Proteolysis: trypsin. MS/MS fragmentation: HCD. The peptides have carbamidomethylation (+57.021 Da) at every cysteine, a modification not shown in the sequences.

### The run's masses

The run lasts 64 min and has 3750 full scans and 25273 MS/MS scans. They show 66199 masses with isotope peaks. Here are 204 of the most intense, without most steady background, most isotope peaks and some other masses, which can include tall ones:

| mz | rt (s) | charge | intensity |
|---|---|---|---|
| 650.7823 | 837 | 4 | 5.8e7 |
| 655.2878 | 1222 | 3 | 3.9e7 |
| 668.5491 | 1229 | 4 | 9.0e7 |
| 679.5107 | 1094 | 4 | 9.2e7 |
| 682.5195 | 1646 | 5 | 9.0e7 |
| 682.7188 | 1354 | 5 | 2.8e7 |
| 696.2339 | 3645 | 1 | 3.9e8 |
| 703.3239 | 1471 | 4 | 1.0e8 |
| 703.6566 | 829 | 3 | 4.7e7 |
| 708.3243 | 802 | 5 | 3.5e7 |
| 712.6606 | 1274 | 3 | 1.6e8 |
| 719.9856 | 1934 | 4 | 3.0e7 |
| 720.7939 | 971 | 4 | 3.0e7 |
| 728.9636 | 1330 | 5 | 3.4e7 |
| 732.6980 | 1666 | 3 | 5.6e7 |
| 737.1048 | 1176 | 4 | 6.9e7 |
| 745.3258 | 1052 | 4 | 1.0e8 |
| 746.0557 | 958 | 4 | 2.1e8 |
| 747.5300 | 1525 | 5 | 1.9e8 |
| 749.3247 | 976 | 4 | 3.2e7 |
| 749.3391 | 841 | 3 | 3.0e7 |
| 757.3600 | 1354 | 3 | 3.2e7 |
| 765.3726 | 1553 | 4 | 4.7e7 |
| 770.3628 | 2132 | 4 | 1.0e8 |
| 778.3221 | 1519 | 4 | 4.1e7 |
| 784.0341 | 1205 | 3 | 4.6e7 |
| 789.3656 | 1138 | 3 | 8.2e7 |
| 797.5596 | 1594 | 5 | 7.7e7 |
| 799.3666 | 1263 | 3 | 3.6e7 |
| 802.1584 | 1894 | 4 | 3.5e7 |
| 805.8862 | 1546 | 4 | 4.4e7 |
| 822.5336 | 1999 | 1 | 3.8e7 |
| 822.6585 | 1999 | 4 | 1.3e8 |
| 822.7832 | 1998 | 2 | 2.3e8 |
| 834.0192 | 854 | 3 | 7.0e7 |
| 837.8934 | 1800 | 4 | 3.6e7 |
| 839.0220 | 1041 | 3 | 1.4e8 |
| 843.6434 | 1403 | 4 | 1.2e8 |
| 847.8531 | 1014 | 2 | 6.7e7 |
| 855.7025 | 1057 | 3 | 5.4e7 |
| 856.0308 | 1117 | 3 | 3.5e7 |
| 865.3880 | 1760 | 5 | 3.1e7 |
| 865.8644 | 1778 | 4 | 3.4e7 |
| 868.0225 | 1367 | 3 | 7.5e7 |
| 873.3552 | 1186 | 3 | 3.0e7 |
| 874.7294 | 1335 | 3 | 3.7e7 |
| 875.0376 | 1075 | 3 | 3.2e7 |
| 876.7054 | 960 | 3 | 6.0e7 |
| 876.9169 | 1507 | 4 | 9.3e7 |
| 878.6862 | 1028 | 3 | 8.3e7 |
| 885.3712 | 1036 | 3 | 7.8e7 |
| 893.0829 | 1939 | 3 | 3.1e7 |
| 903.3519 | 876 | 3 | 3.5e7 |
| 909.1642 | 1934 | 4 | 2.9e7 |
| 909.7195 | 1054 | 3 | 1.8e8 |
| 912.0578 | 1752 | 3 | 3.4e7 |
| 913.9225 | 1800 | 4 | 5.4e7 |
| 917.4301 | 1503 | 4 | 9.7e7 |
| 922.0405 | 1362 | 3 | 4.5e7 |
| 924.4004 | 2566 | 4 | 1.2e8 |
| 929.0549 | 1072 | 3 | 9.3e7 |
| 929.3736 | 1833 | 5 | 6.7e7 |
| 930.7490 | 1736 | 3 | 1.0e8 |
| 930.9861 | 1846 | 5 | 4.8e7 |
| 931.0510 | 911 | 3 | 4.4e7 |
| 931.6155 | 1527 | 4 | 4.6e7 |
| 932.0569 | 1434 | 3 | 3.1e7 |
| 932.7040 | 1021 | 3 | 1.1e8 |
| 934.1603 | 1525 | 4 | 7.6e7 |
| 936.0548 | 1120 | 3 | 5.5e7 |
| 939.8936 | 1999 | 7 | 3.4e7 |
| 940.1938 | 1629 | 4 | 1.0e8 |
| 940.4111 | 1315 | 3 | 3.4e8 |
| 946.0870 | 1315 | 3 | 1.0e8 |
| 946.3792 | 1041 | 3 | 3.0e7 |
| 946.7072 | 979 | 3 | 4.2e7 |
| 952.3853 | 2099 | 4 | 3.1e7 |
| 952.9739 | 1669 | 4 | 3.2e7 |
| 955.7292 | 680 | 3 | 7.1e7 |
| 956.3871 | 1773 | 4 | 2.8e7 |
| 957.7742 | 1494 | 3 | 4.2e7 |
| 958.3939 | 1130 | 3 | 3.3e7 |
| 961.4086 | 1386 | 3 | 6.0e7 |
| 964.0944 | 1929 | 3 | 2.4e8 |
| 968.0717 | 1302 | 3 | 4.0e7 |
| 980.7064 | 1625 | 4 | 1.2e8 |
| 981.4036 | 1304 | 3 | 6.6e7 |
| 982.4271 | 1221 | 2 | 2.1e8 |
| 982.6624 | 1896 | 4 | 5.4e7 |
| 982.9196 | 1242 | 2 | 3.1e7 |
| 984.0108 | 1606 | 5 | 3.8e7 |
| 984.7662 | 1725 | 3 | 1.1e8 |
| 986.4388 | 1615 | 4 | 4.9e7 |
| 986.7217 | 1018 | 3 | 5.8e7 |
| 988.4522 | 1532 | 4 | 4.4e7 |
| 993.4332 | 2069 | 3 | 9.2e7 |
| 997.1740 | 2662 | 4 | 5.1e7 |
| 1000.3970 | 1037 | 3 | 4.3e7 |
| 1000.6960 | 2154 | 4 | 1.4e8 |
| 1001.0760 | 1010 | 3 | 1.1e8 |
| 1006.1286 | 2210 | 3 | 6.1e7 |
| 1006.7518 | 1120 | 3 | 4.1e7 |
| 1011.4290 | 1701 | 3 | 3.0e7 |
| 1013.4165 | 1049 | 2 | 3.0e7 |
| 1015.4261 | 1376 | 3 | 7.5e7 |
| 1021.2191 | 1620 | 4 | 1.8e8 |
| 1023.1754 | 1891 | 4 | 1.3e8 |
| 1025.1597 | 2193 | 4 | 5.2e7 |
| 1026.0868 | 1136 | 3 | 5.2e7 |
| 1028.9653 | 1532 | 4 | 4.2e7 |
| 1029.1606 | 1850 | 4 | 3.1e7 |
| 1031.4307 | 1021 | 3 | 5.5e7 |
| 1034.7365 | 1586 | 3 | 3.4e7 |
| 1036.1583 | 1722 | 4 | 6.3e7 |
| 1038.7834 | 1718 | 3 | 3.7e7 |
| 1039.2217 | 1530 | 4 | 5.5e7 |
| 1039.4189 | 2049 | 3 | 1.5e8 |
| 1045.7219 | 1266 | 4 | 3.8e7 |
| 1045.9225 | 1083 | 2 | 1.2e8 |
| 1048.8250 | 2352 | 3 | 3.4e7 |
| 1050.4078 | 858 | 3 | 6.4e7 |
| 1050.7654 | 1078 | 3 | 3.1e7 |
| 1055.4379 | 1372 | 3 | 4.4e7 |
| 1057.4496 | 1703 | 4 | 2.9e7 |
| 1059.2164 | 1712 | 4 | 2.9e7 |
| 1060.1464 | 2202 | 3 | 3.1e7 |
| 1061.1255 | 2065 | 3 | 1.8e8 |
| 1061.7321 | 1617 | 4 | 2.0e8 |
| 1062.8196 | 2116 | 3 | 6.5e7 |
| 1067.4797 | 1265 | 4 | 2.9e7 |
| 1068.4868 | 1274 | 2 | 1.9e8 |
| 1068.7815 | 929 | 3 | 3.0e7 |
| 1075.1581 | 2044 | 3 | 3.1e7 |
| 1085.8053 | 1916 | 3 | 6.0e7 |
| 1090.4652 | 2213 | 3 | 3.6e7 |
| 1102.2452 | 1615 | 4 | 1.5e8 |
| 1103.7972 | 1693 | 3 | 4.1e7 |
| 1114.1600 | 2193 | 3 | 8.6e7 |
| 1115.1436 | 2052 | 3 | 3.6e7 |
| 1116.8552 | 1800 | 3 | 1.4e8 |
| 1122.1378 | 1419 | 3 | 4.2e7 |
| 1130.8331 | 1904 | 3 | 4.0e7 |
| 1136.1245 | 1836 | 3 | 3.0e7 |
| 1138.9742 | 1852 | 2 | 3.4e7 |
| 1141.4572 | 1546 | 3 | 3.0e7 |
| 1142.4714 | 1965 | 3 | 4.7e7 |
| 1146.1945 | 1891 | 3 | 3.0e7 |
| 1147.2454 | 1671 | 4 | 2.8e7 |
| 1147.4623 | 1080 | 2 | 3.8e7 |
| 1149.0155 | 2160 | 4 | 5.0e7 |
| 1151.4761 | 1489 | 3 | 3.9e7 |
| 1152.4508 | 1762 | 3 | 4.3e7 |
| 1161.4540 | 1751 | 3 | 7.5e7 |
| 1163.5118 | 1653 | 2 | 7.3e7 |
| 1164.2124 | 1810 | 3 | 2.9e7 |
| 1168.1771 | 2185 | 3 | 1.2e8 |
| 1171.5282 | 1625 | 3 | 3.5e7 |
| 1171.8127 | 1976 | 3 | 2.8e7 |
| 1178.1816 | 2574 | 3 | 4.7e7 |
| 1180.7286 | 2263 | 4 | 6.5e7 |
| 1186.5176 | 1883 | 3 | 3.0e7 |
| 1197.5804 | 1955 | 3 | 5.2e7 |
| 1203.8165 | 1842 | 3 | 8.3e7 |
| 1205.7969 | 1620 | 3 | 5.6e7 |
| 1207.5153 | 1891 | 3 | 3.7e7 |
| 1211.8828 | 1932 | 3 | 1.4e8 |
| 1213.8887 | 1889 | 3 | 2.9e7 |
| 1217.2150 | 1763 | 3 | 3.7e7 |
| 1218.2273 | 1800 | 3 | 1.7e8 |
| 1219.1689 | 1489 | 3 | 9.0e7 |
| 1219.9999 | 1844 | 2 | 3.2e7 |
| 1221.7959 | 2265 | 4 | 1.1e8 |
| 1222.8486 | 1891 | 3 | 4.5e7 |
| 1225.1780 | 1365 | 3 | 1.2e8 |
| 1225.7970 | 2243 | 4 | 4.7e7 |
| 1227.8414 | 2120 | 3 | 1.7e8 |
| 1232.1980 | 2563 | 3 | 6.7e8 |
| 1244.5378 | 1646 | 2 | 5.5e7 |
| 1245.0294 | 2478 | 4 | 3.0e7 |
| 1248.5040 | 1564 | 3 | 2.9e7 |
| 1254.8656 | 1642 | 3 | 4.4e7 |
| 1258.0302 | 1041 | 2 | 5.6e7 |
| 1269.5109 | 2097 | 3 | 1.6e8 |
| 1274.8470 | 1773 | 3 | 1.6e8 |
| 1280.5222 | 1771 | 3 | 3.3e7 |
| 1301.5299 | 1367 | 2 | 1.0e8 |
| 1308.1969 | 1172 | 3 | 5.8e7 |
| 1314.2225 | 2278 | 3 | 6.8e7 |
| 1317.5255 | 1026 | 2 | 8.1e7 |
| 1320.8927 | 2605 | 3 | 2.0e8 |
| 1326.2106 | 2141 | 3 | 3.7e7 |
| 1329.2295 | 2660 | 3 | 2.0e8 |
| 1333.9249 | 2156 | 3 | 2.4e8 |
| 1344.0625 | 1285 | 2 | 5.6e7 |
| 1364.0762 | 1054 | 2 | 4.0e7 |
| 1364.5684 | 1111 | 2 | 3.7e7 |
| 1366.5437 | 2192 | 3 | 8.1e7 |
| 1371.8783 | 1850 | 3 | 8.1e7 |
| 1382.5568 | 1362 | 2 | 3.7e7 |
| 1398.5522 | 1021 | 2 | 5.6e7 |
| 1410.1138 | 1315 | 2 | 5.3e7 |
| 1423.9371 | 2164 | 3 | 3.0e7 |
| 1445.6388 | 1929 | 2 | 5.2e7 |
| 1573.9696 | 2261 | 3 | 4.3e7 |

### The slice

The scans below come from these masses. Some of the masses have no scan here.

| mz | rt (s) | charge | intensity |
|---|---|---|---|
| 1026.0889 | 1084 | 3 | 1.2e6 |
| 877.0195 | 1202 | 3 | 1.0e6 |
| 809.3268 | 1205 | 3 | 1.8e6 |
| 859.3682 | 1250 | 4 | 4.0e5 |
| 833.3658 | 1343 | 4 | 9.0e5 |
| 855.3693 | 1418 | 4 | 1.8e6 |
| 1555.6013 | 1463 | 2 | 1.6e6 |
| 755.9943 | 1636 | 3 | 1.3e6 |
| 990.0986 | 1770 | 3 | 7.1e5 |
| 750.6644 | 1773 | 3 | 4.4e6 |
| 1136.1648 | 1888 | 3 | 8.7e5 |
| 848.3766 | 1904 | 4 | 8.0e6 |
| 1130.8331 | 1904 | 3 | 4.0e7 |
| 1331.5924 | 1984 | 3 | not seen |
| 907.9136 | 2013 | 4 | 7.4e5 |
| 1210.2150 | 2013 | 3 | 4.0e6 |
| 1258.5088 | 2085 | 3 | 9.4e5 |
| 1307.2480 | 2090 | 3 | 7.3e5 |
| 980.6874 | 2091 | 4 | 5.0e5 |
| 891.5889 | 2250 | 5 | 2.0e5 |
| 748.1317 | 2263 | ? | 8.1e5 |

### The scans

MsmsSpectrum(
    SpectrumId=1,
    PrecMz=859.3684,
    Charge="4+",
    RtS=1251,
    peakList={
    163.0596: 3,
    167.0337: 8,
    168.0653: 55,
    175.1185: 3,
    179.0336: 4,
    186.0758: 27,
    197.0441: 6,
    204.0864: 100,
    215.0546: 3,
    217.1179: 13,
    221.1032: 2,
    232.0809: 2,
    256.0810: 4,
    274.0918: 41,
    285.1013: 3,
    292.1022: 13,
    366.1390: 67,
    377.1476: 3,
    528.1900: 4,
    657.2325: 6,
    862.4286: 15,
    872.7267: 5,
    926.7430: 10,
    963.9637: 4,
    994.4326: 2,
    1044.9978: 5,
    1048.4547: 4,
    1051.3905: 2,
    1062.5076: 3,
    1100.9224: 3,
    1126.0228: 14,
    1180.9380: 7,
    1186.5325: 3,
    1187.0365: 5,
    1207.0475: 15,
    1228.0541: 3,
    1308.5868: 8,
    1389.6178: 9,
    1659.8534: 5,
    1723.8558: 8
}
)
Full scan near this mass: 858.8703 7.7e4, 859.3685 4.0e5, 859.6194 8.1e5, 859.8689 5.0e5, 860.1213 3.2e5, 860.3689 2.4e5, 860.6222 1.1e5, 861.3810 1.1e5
Possible sequences: unassigned

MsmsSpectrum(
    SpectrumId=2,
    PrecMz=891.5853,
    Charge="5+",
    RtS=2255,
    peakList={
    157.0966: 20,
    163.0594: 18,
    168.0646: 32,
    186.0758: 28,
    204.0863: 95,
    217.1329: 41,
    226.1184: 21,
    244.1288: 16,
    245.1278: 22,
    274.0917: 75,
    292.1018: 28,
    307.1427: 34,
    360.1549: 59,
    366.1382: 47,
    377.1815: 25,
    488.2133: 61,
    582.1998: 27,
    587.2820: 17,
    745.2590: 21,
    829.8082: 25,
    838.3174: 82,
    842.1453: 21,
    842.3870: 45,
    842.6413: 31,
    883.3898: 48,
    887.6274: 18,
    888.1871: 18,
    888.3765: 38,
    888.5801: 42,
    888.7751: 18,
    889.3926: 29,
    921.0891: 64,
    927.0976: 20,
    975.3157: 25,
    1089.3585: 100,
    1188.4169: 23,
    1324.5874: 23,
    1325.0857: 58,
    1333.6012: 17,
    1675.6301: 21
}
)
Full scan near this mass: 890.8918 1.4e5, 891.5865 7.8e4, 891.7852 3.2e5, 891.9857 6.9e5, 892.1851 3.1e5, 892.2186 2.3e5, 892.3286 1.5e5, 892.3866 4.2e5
Possible sequences: {"GVSLTN[Deamidated]HHFYDESKPFTCLDGSATIPFDQVNDDYCDCK": 0.65}
Peak identities: b2 = 157.0966, b3-H2O = 226.1184, b3 = 244.1288, y2 = 307.1427, internal PFD = 360.1549, internal PFDQ = 488.2133, y4 = 582.1998, internal PFDQV = 587.2820, y5 = 745.2590, y13-NH3(2+) = 829.8082, y13(2+) = 838.3174, b24(3+) = 889.3926, b25(3+) = 927.0976, y7 = 975.3157, y8 = 1089.3585, y9 = 1188.4169, b24-H2O(2+) = 1324.5874, b24-NH3(2+) = 1325.0857, b24(2+) = 1333.6012, y13 = 1675.6301

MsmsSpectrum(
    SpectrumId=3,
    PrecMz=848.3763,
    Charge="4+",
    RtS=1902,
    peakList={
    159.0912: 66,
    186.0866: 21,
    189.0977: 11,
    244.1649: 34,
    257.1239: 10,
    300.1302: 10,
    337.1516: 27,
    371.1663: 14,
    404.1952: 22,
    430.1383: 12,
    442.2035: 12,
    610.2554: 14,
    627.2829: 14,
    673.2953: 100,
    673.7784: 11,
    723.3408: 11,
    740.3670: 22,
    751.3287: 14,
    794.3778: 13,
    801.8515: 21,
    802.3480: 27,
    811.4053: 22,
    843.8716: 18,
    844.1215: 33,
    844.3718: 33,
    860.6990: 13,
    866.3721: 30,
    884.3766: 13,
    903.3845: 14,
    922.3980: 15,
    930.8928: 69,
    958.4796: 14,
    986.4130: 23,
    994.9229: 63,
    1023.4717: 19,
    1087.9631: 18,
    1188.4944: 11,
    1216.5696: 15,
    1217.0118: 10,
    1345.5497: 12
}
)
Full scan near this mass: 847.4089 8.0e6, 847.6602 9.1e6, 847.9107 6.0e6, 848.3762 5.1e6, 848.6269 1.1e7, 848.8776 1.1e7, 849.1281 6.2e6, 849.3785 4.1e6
Possible sequences: {"GGGQAANALAFGNSWQEETRPGCGATEPGDCPK": 0.99}
Peak identities: Imm-W = 159.0912, internal GQ = 186.0866, y2 = 244.1649, internal GQA = 257.1239, b4 = 300.1302, y6(2+) = 337.1516, b5 = 371.1663, y3 = 404.1952, internal PGDC = 430.1383, b6 = 442.2035, b8-NH3 = 610.2554, b8 = 627.2829, y6 = 673.2953, b9-NH3 = 723.3408, b9 = 740.3670, y14(2+) = 751.3287, b10-NH3 = 794.3778, y15(2+) = 801.8515, y15(2+) iso1 = 802.3480, b10 = 811.4053, prec-H2O(4+) = 843.8716, prec-NH3(4+) = 844.1215, prec-NH3(4+) iso1 = 844.3718, y23(3+) = 860.6990, y16(2+) = 866.3721, y24(3+) = 884.3766, y8 = 903.3845, y17(2+) = 930.8928, b11 = 958.4796, y18-NH3(2+) = 986.4130, y18(2+) = 994.9229, b20(2+) = 1023.4717, y19(2+) = 1087.9631, y21(2+) = 1188.4944, b14 = 1216.5696, y22(2+) = 1217.0118, y13 = 1345.5497

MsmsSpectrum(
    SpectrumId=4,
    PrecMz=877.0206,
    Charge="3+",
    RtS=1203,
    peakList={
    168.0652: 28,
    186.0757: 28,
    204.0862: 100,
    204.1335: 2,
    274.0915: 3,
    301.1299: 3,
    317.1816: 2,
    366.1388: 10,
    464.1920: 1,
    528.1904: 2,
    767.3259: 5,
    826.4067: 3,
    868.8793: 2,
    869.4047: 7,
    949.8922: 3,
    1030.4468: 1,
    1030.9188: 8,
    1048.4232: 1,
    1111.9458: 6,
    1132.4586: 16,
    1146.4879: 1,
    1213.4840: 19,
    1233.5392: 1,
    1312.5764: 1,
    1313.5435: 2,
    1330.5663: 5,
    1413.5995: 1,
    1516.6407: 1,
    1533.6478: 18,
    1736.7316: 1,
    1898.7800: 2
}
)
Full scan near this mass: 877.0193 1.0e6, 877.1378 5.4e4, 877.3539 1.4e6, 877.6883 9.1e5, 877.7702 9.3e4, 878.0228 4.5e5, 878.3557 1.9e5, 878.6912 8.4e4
Possible sequences: {"YHYN[Glycan:HexNAc4Hex3]GTFEDGK": 0.90}
Peak identities: oxonium HexNAc-2H2O = 168.0652, oxonium HexNAc-H2O = 186.0757, oxonium HexNAc = 204.0862, y2 = 204.1335, b2 = 301.1299, oxonium HexHexNAc = 366.1388, b3 = 464.1920, oxonium Hex2HexNAc = 528.1904, Y1(2+) = 767.3259, Y2(2+) = 868.8793, Y3(2+) = 949.8922, y9 = 1030.4468, Y4(2+) = 1030.9188, Y5(2+) = 1111.9458, Y0 = 1330.5663, Y1 = 1533.6478, Y2 = 1736.7316, Y3 = 1898.7800

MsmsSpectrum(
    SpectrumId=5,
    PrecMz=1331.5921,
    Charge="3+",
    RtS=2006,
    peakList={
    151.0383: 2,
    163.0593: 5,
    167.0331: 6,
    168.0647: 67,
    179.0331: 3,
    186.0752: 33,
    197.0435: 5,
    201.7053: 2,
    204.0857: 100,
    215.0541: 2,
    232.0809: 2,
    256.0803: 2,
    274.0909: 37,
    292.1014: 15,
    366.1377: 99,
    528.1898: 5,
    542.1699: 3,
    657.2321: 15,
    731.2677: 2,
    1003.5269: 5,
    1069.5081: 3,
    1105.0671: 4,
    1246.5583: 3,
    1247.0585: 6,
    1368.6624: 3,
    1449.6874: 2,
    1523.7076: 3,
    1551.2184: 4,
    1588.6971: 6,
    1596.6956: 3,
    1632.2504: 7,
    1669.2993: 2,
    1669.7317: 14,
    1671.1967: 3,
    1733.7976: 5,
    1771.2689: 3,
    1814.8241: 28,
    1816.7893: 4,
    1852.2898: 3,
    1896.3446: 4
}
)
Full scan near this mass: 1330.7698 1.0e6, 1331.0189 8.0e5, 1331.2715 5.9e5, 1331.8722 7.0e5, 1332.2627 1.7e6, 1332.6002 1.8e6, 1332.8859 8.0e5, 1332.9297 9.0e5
Possible sequences: unidentified

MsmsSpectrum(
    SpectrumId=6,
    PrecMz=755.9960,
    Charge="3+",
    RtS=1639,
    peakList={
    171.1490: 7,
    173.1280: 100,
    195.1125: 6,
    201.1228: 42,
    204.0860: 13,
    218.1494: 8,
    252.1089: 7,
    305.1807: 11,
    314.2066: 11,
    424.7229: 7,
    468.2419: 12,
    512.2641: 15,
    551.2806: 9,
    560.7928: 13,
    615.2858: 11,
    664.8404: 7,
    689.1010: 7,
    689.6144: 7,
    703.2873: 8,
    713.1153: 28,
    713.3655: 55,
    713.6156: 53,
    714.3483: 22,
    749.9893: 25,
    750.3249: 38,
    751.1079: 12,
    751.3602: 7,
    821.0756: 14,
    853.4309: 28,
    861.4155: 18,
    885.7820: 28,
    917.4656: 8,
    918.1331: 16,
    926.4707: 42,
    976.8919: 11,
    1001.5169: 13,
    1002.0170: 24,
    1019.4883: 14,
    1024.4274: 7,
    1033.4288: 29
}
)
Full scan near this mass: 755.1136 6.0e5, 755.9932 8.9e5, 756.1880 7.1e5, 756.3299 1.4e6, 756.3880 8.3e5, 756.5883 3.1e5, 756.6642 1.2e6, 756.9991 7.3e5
Possible sequences: {"TVLMNHCSGSCGTFVM[Oxidation]YSAK": 0.90}
Peak identities: a2 = 173.1280, b2 = 201.1228, y2 = 218.1494, internal NH = 252.1089, y3 = 305.1807, b3 = 314.2066, y4 = 468.2419, y5-CH4SO = 551.2806, y5 = 615.2858, b13(2+) = 703.2873, y6 = 714.3483, prec-H2O(3+) = 749.9893, prec-NH3(3+) = 750.3249, y7 = 861.4155, y17(2+) = 976.8919, y9 = 1019.4883, y18-H2O(2+) = 1024.4274, y18(2+) = 1033.4288

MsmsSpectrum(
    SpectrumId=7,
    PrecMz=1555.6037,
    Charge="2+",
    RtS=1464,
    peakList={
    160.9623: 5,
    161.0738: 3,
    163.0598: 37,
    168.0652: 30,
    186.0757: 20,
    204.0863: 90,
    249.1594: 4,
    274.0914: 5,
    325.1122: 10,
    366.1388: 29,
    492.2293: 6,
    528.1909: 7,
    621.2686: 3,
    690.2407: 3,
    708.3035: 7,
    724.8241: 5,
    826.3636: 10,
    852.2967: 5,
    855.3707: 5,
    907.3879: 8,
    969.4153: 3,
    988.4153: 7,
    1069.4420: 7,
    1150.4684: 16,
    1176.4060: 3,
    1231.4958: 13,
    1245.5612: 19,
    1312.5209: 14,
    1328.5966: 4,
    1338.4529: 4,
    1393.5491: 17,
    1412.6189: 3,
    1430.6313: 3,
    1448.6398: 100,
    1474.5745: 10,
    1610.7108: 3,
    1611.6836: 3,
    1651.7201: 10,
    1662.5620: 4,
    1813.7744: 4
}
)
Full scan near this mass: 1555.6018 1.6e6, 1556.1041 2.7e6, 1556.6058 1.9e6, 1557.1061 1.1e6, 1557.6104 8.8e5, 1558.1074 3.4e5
Possible sequences: {"YLNFSESEEK, glycosylated (about 1865 Da of glycan, composition uncertain)": 0.90}
Peak identities: oxonium HexNAc-2H2O = 168.0652, oxonium HexNAc-H2O = 186.0757, oxonium HexNAc = 204.0863, a2 = 249.1594, oxonium HexHexNAc = 366.1388, y4 = 492.2293, oxonium Hex2HexNAc = 528.1909, y5 = 621.2686, y6 = 708.3035, Y1(2+) = 724.8241, Y2(2+) = 826.3636, y7 = 855.3707, Y3(2+) = 907.3879, y8 = 969.4153, Y4(2+) = 988.4153, Y5(2+) = 1069.4420, Y0 = 1245.5612, Y1 = 1448.6398, Y2 = 1651.7201, Y3 = 1813.7744

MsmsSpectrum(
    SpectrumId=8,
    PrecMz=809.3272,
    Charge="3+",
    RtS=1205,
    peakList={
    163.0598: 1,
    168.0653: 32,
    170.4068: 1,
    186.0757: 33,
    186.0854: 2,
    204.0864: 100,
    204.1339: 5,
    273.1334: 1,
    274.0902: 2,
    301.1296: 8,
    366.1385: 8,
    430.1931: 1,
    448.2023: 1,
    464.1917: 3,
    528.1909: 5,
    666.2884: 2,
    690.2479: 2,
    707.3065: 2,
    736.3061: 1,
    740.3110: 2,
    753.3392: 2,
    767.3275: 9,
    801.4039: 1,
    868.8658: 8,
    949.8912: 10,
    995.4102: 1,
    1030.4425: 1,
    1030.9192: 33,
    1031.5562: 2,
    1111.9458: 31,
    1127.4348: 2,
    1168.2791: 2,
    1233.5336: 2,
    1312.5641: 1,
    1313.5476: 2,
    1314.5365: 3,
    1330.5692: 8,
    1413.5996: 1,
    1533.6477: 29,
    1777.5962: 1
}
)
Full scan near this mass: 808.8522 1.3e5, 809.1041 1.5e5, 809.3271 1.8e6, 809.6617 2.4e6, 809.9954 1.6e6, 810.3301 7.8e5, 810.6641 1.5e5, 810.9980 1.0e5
Possible sequences: {"YHYNGTFEDGK carrying about 1095 Da of N-glycan of unsettled composition": 0.90}
Peak identities: oxonium HexNAc-2H2O = 168.0653, oxonium HexNAc-H2O = 186.0757, oxonium HexNAc = 204.0864, y2 = 204.1339, a2 = 273.1334, b2 = 301.1296, oxonium HexHexNAc = 366.1385, y4-H2O = 430.1931, y4 = 448.2023, b3 = 464.1917, oxonium Hex2HexNAc = 528.1909, b6 = 736.3061, y7 = 753.3392, Y1(2+) = 767.3275, Y2(2+) = 868.8658, Y3(2+) = 949.8912, y9 = 1030.4425, Y4(2+) = 1030.9192, Y5(2+) = 1111.9458, b9 = 1127.4348, Y0 = 1330.5692, Y1 = 1533.6477

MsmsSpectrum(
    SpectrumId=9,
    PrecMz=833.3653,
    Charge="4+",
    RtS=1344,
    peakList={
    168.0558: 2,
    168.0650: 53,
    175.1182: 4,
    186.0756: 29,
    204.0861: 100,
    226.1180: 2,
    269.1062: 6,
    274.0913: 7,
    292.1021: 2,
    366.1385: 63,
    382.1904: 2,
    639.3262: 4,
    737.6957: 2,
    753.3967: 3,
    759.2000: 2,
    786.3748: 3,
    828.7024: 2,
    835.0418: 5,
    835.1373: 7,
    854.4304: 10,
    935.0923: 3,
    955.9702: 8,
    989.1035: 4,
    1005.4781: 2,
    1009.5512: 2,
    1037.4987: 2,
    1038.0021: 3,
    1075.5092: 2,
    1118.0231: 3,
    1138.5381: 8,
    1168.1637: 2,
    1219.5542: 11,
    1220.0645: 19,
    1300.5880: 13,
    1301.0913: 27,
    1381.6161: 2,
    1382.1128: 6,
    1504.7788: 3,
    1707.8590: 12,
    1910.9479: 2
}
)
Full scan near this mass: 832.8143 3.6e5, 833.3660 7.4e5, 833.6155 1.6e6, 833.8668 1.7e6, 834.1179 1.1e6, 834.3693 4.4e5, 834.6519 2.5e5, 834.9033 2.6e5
Possible sequences: {"MHLNGSNVQVLHR, glycosylated (about 1826 Da of glycan, composition uncertain)": 0.90}
Peak identities: oxonium HexNAc-2H2O = 168.0650, y1 = 175.1182, oxonium HexNAc-H2O = 186.0756, oxonium HexNAc = 204.0861, b2 = 269.1062, oxonium HexHexNAc = 366.1385, b3 = 382.1904, Y1(2+) = 854.4304, Y2(2+) = 955.9702, y9 = 1009.5512, Y4(2+) = 1118.0231, Y0 = 1504.7788, Y1 = 1707.8590, Y2 = 1910.9479

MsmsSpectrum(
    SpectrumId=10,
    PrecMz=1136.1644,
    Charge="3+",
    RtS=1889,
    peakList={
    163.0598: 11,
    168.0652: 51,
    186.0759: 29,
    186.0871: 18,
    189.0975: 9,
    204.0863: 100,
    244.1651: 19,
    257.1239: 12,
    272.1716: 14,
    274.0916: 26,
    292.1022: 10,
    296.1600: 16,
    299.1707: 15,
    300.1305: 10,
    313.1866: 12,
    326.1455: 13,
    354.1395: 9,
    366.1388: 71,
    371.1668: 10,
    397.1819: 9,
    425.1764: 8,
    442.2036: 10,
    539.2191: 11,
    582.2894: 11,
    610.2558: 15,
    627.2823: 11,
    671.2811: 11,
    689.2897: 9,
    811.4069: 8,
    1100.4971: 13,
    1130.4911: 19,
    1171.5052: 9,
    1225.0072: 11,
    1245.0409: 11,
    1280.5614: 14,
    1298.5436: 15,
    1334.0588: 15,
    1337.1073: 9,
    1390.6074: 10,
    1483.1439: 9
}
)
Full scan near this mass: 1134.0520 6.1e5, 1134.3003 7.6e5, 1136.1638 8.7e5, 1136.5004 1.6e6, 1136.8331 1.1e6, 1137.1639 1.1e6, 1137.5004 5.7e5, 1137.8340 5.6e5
Possible sequences: {"GGGQAANALAFGNSWQEETRPGCGATEP[Oxidation]GDCPK": 0.40}
Peak identities: y2 = 244.1651, internal GQA = 257.1239, internal NAL = 299.1707, b4 = 300.1305, b5-NH3 = 354.1395, b5 = 371.1668, b6-NH3 = 425.1764, b6 = 442.2036, b7-NH3 = 539.2191, b8-NH3 = 610.2558, b8 = 627.2823, y6-H2O = 671.2811, y6 = 689.2897, b10 = 811.4069, b22(2+) = 1100.4971, prec-NH3(3+) = 1130.4911, y22(2+) = 1225.0072, y23(2+) = 1298.5436, y24(2+) = 1334.0588, y25(2+) = 1390.6074, y27(2+) = 1483.1439

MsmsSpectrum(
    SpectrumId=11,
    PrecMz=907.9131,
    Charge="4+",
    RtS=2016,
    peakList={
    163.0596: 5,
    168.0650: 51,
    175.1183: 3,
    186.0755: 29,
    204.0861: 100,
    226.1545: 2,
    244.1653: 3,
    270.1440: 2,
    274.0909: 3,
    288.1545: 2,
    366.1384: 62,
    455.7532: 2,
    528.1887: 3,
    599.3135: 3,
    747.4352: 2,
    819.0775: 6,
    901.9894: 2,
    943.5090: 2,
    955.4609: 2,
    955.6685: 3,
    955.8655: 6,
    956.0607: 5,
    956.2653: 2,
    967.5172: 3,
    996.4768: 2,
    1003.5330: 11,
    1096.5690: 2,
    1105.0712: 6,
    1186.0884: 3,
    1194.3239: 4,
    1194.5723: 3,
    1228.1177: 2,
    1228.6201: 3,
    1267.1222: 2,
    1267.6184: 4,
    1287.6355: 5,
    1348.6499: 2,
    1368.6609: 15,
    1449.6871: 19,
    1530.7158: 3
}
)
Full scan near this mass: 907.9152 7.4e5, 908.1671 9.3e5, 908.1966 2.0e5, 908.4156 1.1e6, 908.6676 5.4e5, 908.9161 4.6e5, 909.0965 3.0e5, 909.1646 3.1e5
Possible sequences: {"SVTLQIYNHSLTLSAR with an N-glycan of about 1826 Da, composition not settled": 0.90}
Peak identities: oxonium HexNAc-2H2O = 168.0650, y1 = 175.1183, oxonium HexNAc-H2O = 186.0755, oxonium HexNAc = 204.0861, b3-H2O = 270.1440, b3 = 288.1545, oxonium HexHexNAc = 366.1384, oxonium Hex2HexNAc = 528.1887, y7 = 747.4352, Y0(2+) = 901.9894, Y1(2+) = 1003.5330, Y2(2+) = 1105.0712, Y3(2+) = 1186.0884, Y4(2+) = 1267.1222, Y4(2+) iso1 = 1267.6184

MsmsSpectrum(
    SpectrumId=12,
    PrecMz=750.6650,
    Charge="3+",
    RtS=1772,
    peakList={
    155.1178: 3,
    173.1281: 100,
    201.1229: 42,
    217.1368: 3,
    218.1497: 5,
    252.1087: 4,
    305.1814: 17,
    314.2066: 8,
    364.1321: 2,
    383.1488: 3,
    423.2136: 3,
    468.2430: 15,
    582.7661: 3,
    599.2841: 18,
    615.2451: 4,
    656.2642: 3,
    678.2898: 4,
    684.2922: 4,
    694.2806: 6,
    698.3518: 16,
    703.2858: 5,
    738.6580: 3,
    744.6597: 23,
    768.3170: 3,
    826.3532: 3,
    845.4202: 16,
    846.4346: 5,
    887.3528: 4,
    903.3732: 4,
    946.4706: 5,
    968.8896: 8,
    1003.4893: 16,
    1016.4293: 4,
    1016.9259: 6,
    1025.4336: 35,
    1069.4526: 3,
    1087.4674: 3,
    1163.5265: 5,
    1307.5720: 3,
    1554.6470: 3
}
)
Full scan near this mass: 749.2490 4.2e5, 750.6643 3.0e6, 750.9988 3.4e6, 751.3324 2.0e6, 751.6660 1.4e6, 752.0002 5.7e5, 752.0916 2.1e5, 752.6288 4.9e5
Compared with scan 6, this peptide measures about 15.99 Da lighter. Recurring here: that scan's b2, b3, b13(2+), y2, y3 and y4. Shifted by that mass, divided by the ion's charge: scan 6's y5 to 599.2841, y6 to 698.3518, y7 to 845.4202, y9 to 1003.4893, y17(2+) to 968.8896.
Possible sequences: {"TVLMNHCSGSCGTFVMYSAK": 0.99}
Peak identities: a2 = 173.1281, b2 = 201.1229, y2 = 218.1497, internal NH = 252.1087, y3 = 305.1814, b3 = 314.2066, internal MNH = 383.1488, y7(2+) = 423.2136, y4 = 468.2430, y5 = 599.2841, b11-H2O(2+) = 615.2451, b13-H2O(2+) = 694.2806, y6 = 698.3518, b13(2+) = 703.2858, prec-H2O(3+) = 744.6597, b15(2+) = 826.3532, y7 = 845.4202, y16(2+) = 903.3732, y8 = 946.4706, y17(2+) = 968.8896, y9 = 1003.4893, y18-H2O(2+) = 1016.4293, b18(2+) = 1016.9259, y18(2+) = 1025.4336, b10-H2O = 1069.4526, b10 = 1087.4674, y10 = 1163.5265, y12 = 1307.5720, y14 = 1554.6470

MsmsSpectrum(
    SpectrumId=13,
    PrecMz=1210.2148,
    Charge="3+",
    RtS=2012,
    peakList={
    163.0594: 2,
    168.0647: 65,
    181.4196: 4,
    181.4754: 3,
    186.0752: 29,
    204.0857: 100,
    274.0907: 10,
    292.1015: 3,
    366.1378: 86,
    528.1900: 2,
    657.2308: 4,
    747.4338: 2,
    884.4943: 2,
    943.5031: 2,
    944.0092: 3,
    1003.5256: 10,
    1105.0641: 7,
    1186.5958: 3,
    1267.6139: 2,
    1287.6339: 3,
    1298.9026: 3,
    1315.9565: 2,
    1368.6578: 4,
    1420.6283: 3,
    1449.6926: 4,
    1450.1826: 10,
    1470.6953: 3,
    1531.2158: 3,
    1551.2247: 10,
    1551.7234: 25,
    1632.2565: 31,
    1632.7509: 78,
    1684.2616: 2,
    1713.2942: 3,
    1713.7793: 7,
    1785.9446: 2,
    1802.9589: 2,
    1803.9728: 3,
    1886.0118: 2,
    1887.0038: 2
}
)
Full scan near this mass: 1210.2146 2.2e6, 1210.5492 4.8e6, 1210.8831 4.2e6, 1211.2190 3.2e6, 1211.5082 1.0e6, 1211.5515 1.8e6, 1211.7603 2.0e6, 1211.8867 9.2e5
Possible sequences: unknown

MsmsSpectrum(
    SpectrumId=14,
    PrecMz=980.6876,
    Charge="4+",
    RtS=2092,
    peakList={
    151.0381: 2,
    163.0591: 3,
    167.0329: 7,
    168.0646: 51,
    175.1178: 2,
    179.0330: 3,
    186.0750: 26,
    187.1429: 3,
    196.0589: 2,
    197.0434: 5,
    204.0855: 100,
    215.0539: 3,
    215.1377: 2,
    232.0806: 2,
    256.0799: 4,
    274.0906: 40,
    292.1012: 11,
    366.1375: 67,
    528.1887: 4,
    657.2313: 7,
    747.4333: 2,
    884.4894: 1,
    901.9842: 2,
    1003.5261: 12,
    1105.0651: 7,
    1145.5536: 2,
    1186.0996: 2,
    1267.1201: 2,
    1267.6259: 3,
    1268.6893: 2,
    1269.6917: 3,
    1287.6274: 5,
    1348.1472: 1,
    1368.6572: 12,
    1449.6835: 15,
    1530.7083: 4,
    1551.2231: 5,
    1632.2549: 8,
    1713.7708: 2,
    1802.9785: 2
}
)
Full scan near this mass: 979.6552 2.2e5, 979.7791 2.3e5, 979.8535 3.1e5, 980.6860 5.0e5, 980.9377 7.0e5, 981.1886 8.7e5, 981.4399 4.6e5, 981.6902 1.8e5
Possible sequences: {"SVTLQIYN[Glycan:HexNAc5Hex5NeuAc1]HSLTLSAR": 0.90}
Peak identities: oxonium HexNAc-2H2O = 168.0646, y1 = 175.1178, oxonium HexNAc-H2O = 186.0750, internal TL-CO = 187.1429, oxonium HexNAc = 204.0855, internal TL = 215.1377, oxonium NeuAc-H2O = 274.0906, oxonium NeuAc = 292.1012, oxonium HexHexNAc = 366.1375, oxonium Hex2HexNAc = 528.1887, oxonium HexHexNAcNeuAc = 657.2313, y7 = 747.4333, y8 = 884.4894, Y0(2+) = 901.9842, Y1(2+) = 1003.5261, Y2(2+) = 1105.0651, Y3(2+) = 1186.0996, Y4(2+) = 1267.1201, Y4(2+) iso1 = 1267.6259, Y5(2+) = 1348.1472, Y0 = 1802.9785

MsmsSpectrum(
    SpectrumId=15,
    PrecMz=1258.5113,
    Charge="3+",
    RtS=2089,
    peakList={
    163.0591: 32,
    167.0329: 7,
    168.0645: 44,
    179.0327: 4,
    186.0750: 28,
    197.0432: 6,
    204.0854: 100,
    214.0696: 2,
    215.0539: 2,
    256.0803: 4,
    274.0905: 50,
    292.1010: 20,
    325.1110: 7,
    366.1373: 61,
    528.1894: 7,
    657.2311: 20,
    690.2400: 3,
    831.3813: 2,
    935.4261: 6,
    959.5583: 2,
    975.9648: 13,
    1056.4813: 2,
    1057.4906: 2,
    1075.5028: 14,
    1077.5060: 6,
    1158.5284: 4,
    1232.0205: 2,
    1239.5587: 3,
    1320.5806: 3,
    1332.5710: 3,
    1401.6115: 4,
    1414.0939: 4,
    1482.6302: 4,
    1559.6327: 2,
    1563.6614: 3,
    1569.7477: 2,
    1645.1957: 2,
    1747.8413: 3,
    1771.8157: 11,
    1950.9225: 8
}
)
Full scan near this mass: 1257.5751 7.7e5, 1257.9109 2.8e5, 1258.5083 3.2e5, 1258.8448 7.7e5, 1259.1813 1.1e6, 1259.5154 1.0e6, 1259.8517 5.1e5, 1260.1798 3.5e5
Possible sequences: unknown

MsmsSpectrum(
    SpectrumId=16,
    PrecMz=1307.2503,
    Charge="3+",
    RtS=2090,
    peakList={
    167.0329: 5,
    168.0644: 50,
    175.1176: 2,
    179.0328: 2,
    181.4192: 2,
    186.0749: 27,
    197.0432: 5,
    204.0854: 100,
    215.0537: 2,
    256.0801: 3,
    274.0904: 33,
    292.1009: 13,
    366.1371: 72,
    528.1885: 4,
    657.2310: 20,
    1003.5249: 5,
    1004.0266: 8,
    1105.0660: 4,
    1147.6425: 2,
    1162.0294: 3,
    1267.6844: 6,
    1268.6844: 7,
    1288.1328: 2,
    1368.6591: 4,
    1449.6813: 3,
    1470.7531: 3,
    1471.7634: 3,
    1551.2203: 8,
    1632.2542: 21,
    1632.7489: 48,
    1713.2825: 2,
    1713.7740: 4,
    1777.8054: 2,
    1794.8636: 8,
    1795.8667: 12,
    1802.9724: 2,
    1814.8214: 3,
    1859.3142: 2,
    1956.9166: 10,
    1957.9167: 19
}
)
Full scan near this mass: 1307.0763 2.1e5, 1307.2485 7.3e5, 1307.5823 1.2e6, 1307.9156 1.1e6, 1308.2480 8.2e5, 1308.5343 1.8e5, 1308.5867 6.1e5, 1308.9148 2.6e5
Possible sequences: unidentified

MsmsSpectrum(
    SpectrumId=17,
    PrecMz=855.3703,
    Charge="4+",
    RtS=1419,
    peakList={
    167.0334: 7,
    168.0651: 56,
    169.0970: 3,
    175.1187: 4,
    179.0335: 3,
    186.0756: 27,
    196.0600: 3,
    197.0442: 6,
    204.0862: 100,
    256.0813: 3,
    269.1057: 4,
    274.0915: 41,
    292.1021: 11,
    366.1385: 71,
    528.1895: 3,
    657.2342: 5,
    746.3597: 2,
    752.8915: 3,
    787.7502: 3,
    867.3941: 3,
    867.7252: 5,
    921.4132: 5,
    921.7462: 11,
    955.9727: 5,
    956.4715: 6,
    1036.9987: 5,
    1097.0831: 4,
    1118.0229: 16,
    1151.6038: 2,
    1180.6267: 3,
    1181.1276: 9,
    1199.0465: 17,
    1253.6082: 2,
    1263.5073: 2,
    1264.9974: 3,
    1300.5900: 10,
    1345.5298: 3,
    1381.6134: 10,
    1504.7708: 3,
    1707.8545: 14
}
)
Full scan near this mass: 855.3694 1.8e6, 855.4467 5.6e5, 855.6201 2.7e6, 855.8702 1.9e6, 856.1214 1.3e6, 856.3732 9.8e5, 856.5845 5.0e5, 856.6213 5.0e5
Possible sequences: unassigned

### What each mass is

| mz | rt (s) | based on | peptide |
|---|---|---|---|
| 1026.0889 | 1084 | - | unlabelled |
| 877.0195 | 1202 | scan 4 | YHYN[Glycan:HexNAc4Hex3]GTFEDGK |
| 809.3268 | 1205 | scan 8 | YHYNGTFEDGK with an N-glycan of about 1095 Da, composition not settled |
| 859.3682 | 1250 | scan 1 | unlabelled |
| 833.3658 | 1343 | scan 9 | MHLNGSNVQVLHR carrying about 1826 Da of N-glycan of unsettled composition |
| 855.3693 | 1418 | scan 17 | unlabelled |
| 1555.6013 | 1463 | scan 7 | YLNFSESEEK with an N-glycan of about 1865 Da, composition not settled |
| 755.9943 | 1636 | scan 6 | TVLMNHCSGSCGTFVM[Oxidation]YSAK |
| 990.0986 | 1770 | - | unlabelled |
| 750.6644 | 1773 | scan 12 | TVLMNHCSGSCGTFVMYSAK |
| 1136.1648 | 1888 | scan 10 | GGGQAANALAFGNSWQEETRPGCGATEP[Oxidation]GDCPK (only a guess) |
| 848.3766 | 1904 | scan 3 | GGGQAANALAFGNSWQEETRPGCGATEPGDCPK |
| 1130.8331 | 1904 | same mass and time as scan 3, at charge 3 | GGGQAANALAFGNSWQEETRPGCGATEPGDCPK |
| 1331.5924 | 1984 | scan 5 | unlabelled |
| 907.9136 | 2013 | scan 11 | SVTLQIYNHSLTLSAR with an N-glycan of about 1826 Da, composition not settled |
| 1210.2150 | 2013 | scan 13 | unlabelled |
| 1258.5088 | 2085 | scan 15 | unlabelled |
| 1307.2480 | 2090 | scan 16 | unlabelled |
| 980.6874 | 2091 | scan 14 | SVTLQIYN[Glycan:HexNAc5Hex5NeuAc1]HSLTLSAR |
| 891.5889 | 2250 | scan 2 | GVSLTN[Deamidated]HHFYDESKPFTCLDGSATIPFDQVNDDYCDCK (uncertain) |
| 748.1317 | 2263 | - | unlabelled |